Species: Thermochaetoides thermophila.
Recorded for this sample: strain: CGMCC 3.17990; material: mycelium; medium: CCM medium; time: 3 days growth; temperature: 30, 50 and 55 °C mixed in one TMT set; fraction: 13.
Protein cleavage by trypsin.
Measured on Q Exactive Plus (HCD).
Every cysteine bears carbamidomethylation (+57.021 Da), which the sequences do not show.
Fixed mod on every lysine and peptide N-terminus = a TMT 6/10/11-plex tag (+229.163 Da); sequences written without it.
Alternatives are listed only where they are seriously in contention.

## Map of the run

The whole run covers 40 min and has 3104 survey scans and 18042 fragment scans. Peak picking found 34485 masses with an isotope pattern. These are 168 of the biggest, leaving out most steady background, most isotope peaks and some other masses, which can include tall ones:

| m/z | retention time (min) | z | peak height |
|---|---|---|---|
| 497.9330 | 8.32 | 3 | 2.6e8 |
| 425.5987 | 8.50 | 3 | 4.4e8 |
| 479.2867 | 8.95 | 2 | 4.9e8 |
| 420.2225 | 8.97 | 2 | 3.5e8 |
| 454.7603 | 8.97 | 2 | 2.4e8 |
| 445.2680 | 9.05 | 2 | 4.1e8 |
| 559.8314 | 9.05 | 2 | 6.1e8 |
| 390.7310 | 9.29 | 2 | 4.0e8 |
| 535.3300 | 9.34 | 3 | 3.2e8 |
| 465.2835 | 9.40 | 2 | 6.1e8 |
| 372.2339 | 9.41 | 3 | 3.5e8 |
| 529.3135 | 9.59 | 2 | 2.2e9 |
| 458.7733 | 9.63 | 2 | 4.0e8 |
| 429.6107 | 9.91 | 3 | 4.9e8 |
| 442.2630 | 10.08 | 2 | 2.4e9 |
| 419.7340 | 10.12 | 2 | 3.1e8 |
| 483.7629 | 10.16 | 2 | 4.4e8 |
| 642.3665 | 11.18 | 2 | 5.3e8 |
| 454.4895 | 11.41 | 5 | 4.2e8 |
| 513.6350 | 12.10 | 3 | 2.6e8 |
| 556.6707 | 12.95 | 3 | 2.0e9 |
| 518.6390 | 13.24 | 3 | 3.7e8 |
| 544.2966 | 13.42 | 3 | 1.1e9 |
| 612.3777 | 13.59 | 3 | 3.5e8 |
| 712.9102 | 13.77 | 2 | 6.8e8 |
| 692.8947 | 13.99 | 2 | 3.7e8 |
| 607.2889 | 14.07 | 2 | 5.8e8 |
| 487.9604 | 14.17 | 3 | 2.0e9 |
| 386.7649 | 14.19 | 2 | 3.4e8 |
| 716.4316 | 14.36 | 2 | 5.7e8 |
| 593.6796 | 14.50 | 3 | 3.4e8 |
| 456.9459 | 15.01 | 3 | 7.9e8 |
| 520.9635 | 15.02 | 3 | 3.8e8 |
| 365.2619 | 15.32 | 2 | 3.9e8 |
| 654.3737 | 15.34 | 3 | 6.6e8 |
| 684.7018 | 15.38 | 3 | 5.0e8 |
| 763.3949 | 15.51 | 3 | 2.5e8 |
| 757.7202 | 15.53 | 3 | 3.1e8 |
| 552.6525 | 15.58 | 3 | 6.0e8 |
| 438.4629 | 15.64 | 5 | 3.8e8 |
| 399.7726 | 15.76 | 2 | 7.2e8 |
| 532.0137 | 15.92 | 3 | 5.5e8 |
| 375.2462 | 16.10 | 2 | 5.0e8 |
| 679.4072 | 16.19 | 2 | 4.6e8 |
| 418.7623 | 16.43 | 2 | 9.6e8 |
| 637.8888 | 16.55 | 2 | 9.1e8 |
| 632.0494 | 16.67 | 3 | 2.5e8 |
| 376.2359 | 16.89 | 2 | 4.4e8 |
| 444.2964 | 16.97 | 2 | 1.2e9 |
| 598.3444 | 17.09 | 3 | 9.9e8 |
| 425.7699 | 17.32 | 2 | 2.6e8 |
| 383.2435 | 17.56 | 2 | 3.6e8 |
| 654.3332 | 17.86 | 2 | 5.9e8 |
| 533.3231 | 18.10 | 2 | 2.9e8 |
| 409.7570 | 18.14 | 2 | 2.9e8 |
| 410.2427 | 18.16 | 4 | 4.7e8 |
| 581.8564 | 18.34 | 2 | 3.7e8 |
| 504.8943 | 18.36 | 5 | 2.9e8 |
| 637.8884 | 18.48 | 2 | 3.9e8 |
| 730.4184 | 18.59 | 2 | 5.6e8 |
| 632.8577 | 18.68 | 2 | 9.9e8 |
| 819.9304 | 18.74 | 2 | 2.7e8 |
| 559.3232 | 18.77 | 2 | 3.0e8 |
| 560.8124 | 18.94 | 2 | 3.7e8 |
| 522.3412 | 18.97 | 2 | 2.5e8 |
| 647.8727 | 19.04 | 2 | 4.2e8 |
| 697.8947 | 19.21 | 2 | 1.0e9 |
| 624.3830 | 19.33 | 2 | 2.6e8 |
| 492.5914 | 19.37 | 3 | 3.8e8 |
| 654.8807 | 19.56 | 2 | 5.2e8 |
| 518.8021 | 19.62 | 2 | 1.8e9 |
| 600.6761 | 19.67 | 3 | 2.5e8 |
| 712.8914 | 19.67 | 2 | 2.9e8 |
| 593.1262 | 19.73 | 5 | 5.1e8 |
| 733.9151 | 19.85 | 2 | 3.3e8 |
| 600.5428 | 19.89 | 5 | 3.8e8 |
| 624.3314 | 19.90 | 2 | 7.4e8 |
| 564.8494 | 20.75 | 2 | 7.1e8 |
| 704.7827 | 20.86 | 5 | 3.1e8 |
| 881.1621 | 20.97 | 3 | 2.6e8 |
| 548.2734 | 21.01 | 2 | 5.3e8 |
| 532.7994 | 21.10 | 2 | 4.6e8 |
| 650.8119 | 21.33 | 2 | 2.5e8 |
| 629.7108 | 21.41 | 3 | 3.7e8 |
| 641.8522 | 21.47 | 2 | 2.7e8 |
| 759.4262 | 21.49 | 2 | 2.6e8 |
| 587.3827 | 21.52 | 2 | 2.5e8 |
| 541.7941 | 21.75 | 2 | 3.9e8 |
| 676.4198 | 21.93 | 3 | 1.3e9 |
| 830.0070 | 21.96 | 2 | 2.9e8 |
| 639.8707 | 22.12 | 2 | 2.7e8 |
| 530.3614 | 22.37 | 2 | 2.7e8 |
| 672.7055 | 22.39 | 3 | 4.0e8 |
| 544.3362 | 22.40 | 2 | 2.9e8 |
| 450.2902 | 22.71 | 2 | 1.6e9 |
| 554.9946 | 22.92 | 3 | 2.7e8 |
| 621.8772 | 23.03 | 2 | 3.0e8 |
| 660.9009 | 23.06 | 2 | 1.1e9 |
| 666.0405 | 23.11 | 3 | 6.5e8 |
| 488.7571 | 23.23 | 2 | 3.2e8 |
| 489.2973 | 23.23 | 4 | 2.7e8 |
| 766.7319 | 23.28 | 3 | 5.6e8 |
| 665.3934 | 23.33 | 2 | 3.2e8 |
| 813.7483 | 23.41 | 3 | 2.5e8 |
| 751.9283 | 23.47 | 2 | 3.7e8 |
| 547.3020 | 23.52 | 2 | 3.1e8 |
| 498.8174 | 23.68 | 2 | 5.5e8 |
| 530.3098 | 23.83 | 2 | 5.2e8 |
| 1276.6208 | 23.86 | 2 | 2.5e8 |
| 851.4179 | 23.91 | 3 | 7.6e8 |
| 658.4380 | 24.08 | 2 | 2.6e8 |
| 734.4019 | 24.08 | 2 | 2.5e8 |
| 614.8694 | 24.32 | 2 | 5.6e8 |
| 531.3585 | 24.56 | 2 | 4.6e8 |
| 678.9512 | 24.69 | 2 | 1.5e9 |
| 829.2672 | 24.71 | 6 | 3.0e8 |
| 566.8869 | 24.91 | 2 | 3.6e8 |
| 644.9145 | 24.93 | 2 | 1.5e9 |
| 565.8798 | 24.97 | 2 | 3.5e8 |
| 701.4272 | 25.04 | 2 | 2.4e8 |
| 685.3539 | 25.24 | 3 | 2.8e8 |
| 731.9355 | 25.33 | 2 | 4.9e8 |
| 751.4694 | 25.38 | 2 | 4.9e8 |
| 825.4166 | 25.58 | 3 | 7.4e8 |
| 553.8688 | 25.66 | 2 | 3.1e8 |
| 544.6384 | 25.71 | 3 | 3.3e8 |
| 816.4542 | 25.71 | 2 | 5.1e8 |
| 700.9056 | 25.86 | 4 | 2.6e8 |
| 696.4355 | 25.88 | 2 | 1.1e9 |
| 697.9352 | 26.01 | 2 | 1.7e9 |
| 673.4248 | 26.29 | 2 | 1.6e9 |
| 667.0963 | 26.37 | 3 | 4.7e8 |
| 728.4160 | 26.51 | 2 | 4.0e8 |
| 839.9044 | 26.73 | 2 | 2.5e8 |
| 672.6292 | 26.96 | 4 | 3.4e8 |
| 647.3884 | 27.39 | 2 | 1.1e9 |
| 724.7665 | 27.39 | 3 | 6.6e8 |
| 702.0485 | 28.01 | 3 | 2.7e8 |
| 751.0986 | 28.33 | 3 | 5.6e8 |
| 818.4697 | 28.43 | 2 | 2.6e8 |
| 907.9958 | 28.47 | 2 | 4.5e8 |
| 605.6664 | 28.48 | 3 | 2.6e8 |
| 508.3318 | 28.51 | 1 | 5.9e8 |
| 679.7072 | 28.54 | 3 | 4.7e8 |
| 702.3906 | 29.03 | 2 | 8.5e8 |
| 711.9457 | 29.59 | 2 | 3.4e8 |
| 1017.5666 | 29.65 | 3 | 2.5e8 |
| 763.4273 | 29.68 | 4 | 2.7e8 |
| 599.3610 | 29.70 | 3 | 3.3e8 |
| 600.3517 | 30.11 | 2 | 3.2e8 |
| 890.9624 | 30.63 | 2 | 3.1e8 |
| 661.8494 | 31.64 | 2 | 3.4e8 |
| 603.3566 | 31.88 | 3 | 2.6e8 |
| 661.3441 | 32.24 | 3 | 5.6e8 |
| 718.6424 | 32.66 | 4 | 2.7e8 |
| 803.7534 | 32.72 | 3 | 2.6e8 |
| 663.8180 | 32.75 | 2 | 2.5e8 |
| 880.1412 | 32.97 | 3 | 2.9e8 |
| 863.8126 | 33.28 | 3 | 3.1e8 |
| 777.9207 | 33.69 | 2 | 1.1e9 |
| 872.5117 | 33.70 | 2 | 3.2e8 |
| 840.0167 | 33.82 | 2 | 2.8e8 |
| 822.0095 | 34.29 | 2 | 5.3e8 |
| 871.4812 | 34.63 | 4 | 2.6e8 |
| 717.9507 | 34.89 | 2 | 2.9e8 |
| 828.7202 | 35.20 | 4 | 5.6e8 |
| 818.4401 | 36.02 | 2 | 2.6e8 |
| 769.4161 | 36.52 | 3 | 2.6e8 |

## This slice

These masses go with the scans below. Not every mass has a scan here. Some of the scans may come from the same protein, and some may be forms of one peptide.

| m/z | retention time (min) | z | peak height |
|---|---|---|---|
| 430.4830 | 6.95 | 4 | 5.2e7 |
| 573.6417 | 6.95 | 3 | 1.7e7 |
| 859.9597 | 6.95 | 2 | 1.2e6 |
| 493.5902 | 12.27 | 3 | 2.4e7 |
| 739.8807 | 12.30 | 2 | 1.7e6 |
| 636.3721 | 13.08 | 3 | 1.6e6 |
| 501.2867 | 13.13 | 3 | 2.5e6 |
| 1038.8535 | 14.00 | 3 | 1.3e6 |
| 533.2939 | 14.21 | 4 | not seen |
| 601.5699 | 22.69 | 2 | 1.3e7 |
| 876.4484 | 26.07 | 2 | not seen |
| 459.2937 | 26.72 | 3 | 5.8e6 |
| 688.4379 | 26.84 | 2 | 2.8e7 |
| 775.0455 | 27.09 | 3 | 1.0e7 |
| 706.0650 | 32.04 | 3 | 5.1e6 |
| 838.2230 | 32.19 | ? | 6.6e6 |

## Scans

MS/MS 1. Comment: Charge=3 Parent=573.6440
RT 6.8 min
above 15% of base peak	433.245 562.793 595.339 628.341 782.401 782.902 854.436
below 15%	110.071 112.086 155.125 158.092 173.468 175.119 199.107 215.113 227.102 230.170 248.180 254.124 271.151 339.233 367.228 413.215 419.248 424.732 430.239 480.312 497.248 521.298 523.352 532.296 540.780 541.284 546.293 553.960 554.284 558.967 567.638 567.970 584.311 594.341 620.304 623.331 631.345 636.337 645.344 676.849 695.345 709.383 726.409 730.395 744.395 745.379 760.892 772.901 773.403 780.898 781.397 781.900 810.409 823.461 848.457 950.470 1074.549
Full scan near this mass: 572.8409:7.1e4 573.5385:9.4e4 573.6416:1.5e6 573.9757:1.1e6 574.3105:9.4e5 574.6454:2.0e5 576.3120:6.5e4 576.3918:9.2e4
Ions assigned: 175.119 y1 +R, 430.239 y4 +PTG, 628.341 y6 +PT, 854.436 y8 +PE, 562.793 y10^2 +NR, 620.304 y11^2 +D, 676.849 y12^2 +I, 367.228 b1 +H, 480.312 b2 +I, 595.339 b3 +D, 709.383 b4 +N, 433.245 b5^2 +R, 546.293 b7^2 +PE, 645.344 b9^2 +PT, 744.395 b11^2 +PT, 772.901 b12^2 +G, 158.092 y1-NH3, 215.113 y2-NH3, 413.215 y4-NH3, 554.284 y10-NH3^2, 848.457 b5-NH3, 424.732 b5-NH3^2, 1074.549 b7-NH3, 636.337 b9-H2O^2, 339.233 a1, 567.638 precursor-H2O^3, 567.970 precursor-NH3^3, 199.107 PT internal, 227.102 PE internal, 271.151 NR internal, 497.248 NRPE internal, 110.071 immonium H, 112.086 immonium R-NH3, 230.170 intact tag, 773.403 b12^2 M+1
Peptide call: HIDNRPEPTPTGR (very high)
From: Phenol 2-monooxygenase-like protein (CTHT_0016100, G0S261, Chaetomium thermophilum)

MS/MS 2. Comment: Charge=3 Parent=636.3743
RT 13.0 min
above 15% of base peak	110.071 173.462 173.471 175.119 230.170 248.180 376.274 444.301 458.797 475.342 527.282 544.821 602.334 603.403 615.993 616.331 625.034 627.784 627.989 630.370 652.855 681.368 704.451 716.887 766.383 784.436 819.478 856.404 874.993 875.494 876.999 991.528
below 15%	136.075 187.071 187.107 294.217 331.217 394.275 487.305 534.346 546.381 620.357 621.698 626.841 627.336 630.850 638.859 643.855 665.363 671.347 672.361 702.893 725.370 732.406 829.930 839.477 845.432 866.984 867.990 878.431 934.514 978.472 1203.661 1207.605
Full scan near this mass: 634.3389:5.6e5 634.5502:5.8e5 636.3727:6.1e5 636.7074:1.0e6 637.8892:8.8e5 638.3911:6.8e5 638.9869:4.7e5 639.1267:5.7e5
Ions assigned: 376.274 y1 +K, 475.342 y2 +V, 546.381 y3 +A, 603.403 y4 +G, 704.451 y5 +T, 819.478 y6 +D, 934.514 y7 +D, 991.528 y8 +G, 1207.605 y10 +SE, 294.217 b1^2 +K, 394.275 b3^2 +LS, 458.797 b4^2 +E, 487.305 b5^2 +G, 544.821 b6^2 +D, 1203.661 b7 +D, 602.334 b7^2, 652.855 b8^2 +T, 681.368 b9^2 +G, 716.887 b10^2 +A, 643.855 b8-H2O^2, 672.361 b9-H2O^2, 630.370 precursor-H2O^3, 230.170 intact tag
Peptide call: KLSEGDDTGAVK (very high)
From: GTPase-activator protein for rho-like GTPases-like protein (CTHT_0057270, G0SCH7, Chaetomium thermophilum)

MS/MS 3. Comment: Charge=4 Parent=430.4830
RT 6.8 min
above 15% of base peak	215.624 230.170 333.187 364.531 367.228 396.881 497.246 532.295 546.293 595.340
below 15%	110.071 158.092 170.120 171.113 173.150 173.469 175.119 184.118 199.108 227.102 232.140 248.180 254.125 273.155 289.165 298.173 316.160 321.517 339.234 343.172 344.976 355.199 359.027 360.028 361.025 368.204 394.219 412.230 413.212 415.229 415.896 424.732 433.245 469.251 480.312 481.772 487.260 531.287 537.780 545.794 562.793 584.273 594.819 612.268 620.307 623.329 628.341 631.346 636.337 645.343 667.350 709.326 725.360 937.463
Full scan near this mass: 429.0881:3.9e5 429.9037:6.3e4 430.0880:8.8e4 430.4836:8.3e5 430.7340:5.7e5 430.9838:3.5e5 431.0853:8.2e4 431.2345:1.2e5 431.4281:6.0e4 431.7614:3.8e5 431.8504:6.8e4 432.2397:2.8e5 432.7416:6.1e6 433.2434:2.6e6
The same neutral mass as scan 1, in a different charge state and at about the same time. Recurring here: scan 1's b3, b5^2, b7^2, b9^2, y1, y6, y10^2 and y11^2.
Ions assigned: 175.119 y1 +R, 232.140 y2 +G, 333.187 y3 +T, 215.624 y4^2 +P, 531.287 y5 +T, 628.341 y6 +P, 562.793 y10^2, 620.307 y11^2 +D, 367.228 b1 +H, 184.118 b1^2, 480.312 b2 +I, 595.340 b3 +D, 298.173 b3^2, 355.199 b4^2 +N, 433.245 b5^2 +R, 289.165 b5^3, 481.772 b6^2 +P, 321.517 b6^3, 546.293 b7^2 +E, 364.531 b7^3, 594.819 b8^2 +P, 396.881 b8^3, 645.343 b9^2 +T, 158.092 y1-NH3, 316.160 y3-NH3, 412.230 y4-H2O, 413.212 y4-NH3, 424.732 b5-NH3^2, 537.780 b7-NH3^2, 636.337 b9-H2O^2, 339.234 a1, 171.113 PT-CO internal, 199.108 PT internal, 227.102 PE internal, 368.204 NRP internal, 497.246 NRPE internal, 110.071 immonium H, 230.170 intact tag
Peptide call: HIDNRPEPTPTGR (very high)
From: Phenol 2-monooxygenase-like protein (CTHT_0016100, G0S261, Chaetomium thermophilum)

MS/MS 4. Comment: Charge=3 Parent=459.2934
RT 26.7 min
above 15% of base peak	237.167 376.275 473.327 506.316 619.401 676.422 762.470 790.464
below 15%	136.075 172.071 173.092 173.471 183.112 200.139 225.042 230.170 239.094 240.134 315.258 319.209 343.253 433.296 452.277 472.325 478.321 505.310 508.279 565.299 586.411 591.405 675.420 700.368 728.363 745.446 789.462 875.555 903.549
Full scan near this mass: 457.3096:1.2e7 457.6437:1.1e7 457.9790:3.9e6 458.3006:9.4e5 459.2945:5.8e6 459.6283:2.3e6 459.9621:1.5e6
Ions assigned: 376.275 y1 +K, 473.327 y2 +P, 237.167 y2^2, 586.411 y3 +L, 343.253 b1 +L, 506.316 b2 +Y, 619.401 b3 +L, 676.422 b4 +G, 790.464 b5 +N, 903.549 b6 +L, 315.258 a1, 478.321 a2, 591.405 a3, 762.470 a5, 875.555 a6, 172.071 GN internal, 136.075 immonium Y, 230.170 intact tag
Peptide call: LYLGNLPK (very high)
From: Splicing factor srp2-like protein (CTHT_0043780, G0S8X5, Chaetomium thermophilum)

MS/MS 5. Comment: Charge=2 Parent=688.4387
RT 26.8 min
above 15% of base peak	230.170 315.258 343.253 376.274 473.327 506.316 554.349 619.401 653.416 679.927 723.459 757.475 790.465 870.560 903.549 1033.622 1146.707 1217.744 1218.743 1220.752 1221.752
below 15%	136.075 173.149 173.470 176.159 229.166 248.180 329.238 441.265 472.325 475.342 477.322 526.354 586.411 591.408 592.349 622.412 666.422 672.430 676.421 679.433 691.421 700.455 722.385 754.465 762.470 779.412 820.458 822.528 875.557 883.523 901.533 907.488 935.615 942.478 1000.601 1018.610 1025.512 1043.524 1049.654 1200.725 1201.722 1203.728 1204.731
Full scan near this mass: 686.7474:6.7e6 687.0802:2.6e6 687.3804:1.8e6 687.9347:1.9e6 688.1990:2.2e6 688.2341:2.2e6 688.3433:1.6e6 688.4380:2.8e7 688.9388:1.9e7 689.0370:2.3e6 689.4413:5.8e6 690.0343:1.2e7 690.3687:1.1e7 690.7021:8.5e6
The same neutral mass as scan 4, in a different charge state and at about the same time. Shared peaks include that scan's b2, b3, b4, b5, b6, y1, y2 and y3.
Ions assigned: 376.274 y1 +K, 473.327 y2 +P, 586.411 y3 +L, 700.455 y4 +N, 757.475 y5 +G, 870.560 y6 +L, 1033.622 y7 +Y, 343.253 b1 +L, 506.316 b2 +Y, 619.401 b3 +L, 676.421 b4 +G, 790.465 b5 +N, 903.549 b6 +L, 1000.601 b7 +P, 315.258 a1, 591.408 a3, 762.470 a5, 875.557 a6, 679.433 precursor-H2O^2, 679.927 precursor-NH3^2, 136.075 immonium Y, 230.170 intact tag
Peptide call: LYLGNLPK (very high)
From: Splicing factor srp2-like protein (CTHT_0043780, G0S8X5, Chaetomium thermophilum)
Further peaks fit a co-eluting peptide: TYLDGYTLSEVDTK, charge 3, m/z 688.37; its peaks: 477.322 y2, 592.349 y3, 691.421 y4, 779.412 b5, 820.458 y5, 907.488 y6, 942.478 b6, 1043.524 b7

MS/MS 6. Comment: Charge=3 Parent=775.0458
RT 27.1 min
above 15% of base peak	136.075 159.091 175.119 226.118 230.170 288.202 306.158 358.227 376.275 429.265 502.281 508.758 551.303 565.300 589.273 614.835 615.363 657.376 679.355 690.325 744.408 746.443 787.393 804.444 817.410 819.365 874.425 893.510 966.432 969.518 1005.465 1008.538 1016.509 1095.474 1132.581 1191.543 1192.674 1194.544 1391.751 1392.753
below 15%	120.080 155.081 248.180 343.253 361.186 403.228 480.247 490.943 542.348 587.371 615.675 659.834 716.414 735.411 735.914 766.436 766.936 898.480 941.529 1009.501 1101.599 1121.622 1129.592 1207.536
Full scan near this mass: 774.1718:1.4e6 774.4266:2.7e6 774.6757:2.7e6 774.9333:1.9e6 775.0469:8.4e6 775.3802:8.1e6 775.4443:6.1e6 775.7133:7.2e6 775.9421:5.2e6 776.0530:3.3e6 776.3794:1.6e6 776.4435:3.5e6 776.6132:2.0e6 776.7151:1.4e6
Ions assigned: 175.119 y1 +R, 306.158 y2 +M, 589.273 y5 +PAD, 690.325 y6 +T, 819.365 y7 +E, 966.432 y8 +F, 1095.474 y9 +E, 1194.544 y10 +V, 480.247 b6^2, 1016.509 b7 +G, 508.758 b7^2, 1129.592 b8 +I, 565.300 b8^2, 614.835 b9^2 +V, 679.355 b10^2 +E, 817.410 b12^2 +FE, 1009.501 b16^2, 1101.599 a8, 120.080 immonium F, 159.091 immonium W, 230.170 intact tag
Peptide call: RGNSWEGIVEFETPADMR (very high)
From: Splicing factor srp2-like protein (CTHT_0043780, G0S8X5, Chaetomium thermophilum)
Further peaks fit a co-eluting peptide: GSQIEPGAYWMSPTADDIR, charge 3, m/z 775.05; its peaks: 288.202 y2, 403.228 y3, 502.281 b3, 615.363 b4, 744.408 b5, 787.393 y7, 874.425 y8, 898.480 b7, 969.518 b8, 1005.465 y9, 1132.581 b9, 1191.543 y10

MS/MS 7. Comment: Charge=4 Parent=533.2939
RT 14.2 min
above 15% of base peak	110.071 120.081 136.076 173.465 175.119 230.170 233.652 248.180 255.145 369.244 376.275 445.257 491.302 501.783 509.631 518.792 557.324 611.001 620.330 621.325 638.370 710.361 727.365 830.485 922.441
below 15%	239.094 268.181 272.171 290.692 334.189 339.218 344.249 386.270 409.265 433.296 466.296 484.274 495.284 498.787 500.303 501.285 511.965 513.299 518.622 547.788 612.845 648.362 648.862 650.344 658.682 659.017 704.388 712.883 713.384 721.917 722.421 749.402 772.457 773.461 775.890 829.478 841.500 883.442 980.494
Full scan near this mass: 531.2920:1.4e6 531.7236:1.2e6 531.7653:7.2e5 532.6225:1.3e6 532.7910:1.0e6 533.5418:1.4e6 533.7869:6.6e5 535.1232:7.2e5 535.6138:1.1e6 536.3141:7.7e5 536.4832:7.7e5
Ions assigned: 175.119 y1 +R, 272.171 y2 +P, 547.788 y9^2, 621.325 y10^2 +F, 727.365 y12^2 +PD, 775.890 y13^2 +P, 386.270 b1 +R, 290.692 b3^2 +PP, 339.218 b4^2 +P, 445.257 b6^2 +PD, 518.792 b7^2 +F, 495.284 b11^3, 620.330 b14^3 +DPY, 255.145 y2-NH3, 883.442 y7-NH3, 980.494 y8-NH3, 466.296 b2-NH3, 233.652 b2-NH3^2, 120.081 immonium F, 136.076 immonium Y, 230.170 intact tag
Peptide call: RPPPPDFPPPRDPYPR (high)
From: Splicing factor srp2-like protein (CTHT_0043780, G0S8X5, Chaetomium thermophilum)

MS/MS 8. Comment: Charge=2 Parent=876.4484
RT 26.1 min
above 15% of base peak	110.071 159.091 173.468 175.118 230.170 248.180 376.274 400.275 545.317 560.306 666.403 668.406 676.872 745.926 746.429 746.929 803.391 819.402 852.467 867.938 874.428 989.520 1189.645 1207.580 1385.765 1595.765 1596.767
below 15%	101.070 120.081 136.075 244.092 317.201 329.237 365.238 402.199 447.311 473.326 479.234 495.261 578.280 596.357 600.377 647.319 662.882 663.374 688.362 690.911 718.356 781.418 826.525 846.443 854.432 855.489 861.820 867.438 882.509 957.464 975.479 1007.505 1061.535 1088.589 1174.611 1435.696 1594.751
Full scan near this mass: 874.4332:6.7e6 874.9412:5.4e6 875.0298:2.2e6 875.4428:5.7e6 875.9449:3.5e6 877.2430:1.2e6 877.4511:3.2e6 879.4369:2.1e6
Ions assigned: 175.118 y1 +R, 545.317 y4 +WLA, 846.443 y7 +TAE, 1061.535 y9 +TN, 1174.611 y10 +L, 1435.696 y12 +TC, 718.356 y12^2, 317.201 b1 +S, 578.280 b3 +TC, 1007.505 b7, 1207.580 b9 +AE, 867.438 precursor-H2O^2, 867.938 precursor-NH3^2, 159.091 immonium W, 230.170 intact tag
Peptide call: STCLTNTAEWLAR (very high)
From: LAA1-like C-terminal TPR repeats domain-containing protein (CTHT_0027080, G0S6W2, Chaetomium thermophilum)

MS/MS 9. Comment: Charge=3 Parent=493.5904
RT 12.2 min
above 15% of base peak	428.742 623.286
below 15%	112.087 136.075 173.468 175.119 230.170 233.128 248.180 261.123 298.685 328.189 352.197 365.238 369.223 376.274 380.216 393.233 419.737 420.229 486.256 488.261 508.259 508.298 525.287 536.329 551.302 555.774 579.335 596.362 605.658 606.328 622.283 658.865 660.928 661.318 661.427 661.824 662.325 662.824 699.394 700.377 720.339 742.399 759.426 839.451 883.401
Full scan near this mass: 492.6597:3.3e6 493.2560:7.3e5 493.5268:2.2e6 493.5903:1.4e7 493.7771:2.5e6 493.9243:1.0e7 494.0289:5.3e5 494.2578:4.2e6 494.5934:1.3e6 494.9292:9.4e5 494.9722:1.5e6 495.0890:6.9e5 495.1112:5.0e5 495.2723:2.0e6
Ions assigned: 175.119 y1 +R, 369.223 y3 +PP, 596.362 y5 +AR, 298.685 y5^2, 759.426 y6 +Y, 380.216 y6^2, 428.742 y7^2 +P, 486.256 y8^2 +D, 393.233 b1 +Y, 508.259 b2 +D, 623.286 b3 +D, 720.339 b4 +P, 883.401 b5 +Y, 555.774 b7^2 +AR, 352.197 y3-NH3, 508.298 y4-NH3, 579.335 y5-NH3, 742.399 y6-NH3, 839.451 y7-NH3, 420.229 y7-NH3^2, 365.238 a1, 233.128 PY-CO internal, 261.123 PY internal, 488.261 PYAR internal, 112.087 immonium R-NH3, 136.075 immonium Y, 230.170 intact tag
Peptide call: YDDPYARPPR (very high)
From: Splicing factor srp2-like protein (CTHT_0043780, G0S8X5, Chaetomium thermophilum)

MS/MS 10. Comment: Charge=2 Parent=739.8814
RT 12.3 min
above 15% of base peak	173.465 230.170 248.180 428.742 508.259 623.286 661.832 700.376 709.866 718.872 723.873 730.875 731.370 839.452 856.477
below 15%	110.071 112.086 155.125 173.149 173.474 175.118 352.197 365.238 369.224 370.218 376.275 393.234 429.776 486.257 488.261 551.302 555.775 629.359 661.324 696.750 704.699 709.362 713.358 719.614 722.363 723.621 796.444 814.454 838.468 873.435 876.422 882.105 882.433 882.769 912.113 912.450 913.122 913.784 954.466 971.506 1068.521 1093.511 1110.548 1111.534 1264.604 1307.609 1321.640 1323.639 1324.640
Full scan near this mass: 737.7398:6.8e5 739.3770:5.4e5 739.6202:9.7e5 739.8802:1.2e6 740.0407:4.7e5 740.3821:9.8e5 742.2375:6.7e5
Same neutral mass as scan 9, in a different charge state and at about the same time. Shared peaks include that scan's b1, b2, b3, b7^2, y1, y3, y7^2 and y8^2.
Ions assigned: 175.118 y1 +R, 369.224 y3 +PP, 856.477 y7, 428.742 y7^2, 971.506 y8 +D, 486.257 y8^2, 393.234 b1 +Y, 508.259 b2 +D, 623.286 b3 +D, 1110.548 b7, 555.775 b7^2, 352.197 y3-NH3, 839.452 y7-NH3, 954.466 y8-NH3, 1068.521 y9-H2O, 1093.511 b7-NH3, 365.238 a1, 730.875 precursor-H2O^2, 731.370 precursor-NH3^2, 488.261 PYAR internal, 112.086 immonium R-NH3, 230.170 intact tag
Peptide call: YDDPYARPPR (very high)
From: Splicing factor srp2-like protein (CTHT_0043780, G0S8X5, Chaetomium thermophilum)

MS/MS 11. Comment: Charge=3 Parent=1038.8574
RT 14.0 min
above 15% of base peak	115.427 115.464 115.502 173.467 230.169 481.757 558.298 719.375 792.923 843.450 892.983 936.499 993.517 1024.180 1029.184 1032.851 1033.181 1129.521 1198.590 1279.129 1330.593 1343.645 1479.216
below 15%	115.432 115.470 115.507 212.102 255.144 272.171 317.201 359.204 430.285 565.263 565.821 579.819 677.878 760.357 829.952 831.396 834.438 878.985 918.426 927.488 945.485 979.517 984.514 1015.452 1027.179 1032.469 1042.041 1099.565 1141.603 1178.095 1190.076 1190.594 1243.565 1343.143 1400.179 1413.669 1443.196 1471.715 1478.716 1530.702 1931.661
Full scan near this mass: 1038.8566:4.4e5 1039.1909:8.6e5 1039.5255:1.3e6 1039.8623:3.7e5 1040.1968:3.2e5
Ions assigned: 272.171 y2 +PR, 359.204 y3 +S, 558.298 y5 +QA, 760.357 y7 +SD, 831.396 y8 +A, 918.426 y9 +S, 1032.469 y10 +N, 1129.521 y11 +P, 565.263 y11^2, 1243.565 y12 +N, 1330.593 y13 +S, 1530.702 y15 +TV, 1198.590 y23^2, 317.201 b1 +S, 430.285 b2 +I, 719.375 b5 +SSD, 481.757 b7^2 +SR, 579.819 b9^2 +PV, 677.878 b11^2 +PV, 792.923 b13^2 +TE, 843.450 b14^2 +T, 892.983 b15^2 +V, 936.499 b16^2 +S, 993.517 b17^2 +N, 1042.041 b18^2 +P, 1178.095 b21^2 +NSA, 1279.129 b23^2 +SD, 255.144 y2-NH3, 1190.076 y23-NH3^2, 945.485 b7-NH3, 1141.603 b9-NH3, 834.438 b14-H2O^2, 927.488 b16-H2O^2, 984.514 b17-H2O^2, 1413.669 b26-NH3^2, 1032.851 precursor-H2O^3, 1033.181 precursor-NH3^3, 212.102 NP internal, 230.169 intact tag
Peptide call: SISSDSRPVPVTETVSNPNSASDQASPR (very high)
From: GTPase-activator protein for rho-like GTPases-like protein (CTHT_0057270, G0SCH7, Chaetomium thermophilum)

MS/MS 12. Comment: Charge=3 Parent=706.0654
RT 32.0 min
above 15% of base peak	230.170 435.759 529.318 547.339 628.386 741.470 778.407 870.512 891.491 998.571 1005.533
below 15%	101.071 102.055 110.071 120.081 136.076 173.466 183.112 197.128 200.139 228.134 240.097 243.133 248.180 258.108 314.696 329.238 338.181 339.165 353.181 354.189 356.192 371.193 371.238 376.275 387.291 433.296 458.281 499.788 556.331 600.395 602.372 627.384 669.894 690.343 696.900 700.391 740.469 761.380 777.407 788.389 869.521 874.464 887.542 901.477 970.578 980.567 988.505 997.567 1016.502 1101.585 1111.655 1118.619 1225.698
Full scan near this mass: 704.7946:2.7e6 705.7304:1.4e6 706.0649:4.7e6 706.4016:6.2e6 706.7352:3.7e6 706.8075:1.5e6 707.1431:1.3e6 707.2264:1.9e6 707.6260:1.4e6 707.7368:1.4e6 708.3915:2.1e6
Ions assigned: nothing assigned
Peptide call: none found

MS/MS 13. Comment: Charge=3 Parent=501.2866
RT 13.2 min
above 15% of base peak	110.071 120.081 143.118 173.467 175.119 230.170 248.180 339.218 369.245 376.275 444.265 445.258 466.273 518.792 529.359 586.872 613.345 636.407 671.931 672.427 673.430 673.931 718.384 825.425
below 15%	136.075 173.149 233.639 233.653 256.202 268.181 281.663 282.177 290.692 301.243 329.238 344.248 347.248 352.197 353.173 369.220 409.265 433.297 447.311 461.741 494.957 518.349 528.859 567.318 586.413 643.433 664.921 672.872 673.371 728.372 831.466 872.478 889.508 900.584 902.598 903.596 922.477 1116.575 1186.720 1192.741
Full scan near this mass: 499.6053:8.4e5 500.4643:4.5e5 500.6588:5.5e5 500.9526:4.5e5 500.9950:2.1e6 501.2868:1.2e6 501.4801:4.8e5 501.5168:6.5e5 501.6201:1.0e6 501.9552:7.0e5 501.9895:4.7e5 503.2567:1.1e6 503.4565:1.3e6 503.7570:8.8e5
Against scan 7, this peptide measures about 628.31 Da lighter. Recurring here: that scan's b3^2, b4^2, b6^2, b7^2 and y1. Shifted by that mass, divided by the ion's charge: that scan's y9^2 to 233.639 (y4^2 here), y13^2 to 461.741 (y8^2 here).
Ions assigned: 175.119 y1 +R, 369.220 y3 +PP, 466.273 y4 +P, 233.639 y4^2, 613.345 y5 +F, 728.372 y6 +D, 825.425 y7 +P, 922.477 y8 +P, 461.741 y8^2, 1116.575 y10 +PP, 290.692 b3^2 +RPP, 339.218 b4^2 +P, 889.508 b6 +PD, 445.258 b6^2, 518.792 b7^2 +F, 567.318 b8^2 +P, 352.197 y3-NH3, 233.653 b2-NH3^2, 282.177 b3-NH3^2, 872.478 b6-NH3, 120.081 immonium F, 230.170 intact tag
Peptide call: RPPPPDFPPPR (very high)
From: Splicing factor srp2-like protein (CTHT_0043780, G0S8X5, Chaetomium thermophilum)

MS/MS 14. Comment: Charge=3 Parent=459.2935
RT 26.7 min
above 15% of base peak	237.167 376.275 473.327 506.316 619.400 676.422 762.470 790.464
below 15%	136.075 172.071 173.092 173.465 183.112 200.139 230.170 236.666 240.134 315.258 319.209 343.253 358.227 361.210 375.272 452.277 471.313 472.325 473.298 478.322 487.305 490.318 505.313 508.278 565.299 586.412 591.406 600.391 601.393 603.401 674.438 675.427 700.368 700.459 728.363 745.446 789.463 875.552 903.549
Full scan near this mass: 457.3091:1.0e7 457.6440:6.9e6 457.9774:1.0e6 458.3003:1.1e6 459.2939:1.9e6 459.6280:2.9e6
Same precursor as scan 4 and at about the same time. Recurring here: scan 4's b3, b4, b5, b6, y1, y2, y2^2 and y3.
Ions assigned: 376.275 y1 +K, 473.327 y2 +P, 237.167 y2^2, 586.412 y3 +L, 700.459 y4 +N, 343.253 b1 +L, 506.316 b2 +Y, 619.400 b3 +L, 676.422 b4 +G, 790.464 b5 +N, 903.549 b6 +L, 601.393 b3-H2O, 315.258 a1, 478.322 a2, 591.406 a3, 762.470 a5, 875.552 a6, 172.071 GN internal, 136.075 immonium Y, 230.170 intact tag
Peptide call: LYLGNLPK (very high)
From: Splicing factor srp2-like protein (CTHT_0043780, G0S8X5, Chaetomium thermophilum)

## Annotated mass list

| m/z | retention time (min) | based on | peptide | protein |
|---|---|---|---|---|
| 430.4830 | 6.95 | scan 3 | HIDNRPEPTPTGR | Phenol 2-monooxygenase-like protein (G0S261) |
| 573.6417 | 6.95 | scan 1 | HIDNRPEPTPTGR | Phenol 2-monooxygenase-like protein (G0S261) |
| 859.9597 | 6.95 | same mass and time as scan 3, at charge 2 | HIDNRPEPTPTGR | Phenol 2-monooxygenase-like protein (G0S261) |
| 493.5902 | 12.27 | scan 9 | YDDPYARPPR | Splicing factor srp2-like protein (G0S8X5) |
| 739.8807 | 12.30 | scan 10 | YDDPYARPPR | Splicing factor srp2-like protein (G0S8X5) |
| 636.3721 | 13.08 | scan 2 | KLSEGDDTGAVK | GTPase-activator protein for rho-like GTPases-like protein (G0SCH7) |
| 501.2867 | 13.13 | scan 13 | RPPPPDFPPPR | Splicing factor srp2-like protein (G0S8X5) |
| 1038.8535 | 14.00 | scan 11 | SISSDSRPVPVTETVSNPNSASDQASPR | GTPase-activator protein for rho-like GTPases-like protein (G0SCH7) |
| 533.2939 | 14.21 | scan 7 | RPPPPDFPPPRDPYPR | Splicing factor srp2-like protein (G0S8X5) |
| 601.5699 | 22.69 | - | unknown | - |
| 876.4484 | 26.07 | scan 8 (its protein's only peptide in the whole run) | STCLTNTAEWLAR | LAA1-like C-terminal TPR repeats domain-containing protein (G0S6W2) (rests on one peptide) |
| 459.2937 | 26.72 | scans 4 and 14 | LYLGNLPK | Splicing factor srp2-like protein (G0S8X5) |
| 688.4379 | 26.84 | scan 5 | LYLGNLPK | Splicing factor srp2-like protein (G0S8X5) |
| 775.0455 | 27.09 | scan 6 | RGNSWEGIVEFETPADMR | Splicing factor srp2-like protein (G0S8X5) |
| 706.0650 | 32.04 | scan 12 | unknown | - |
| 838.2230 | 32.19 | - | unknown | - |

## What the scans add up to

- Scans 2 and 11: 2 peptides of GTPase-activator protein for rho-like GTPases-like protein (CTHT_0057270, G0SCH7, Chaetomium thermophilum). These scans cover residues 19-46 and 658-669 of its 702 residues.
- Scans 4, 5, 6, 7, 9, 10, 13 and 14: 5 peptides of Splicing factor srp2-like protein (CTHT_0043780, G0S8X5, Chaetomium thermophilum). These scans cover residues 10-17, 131-148, 254-263 and 281-296 of its 307 residues.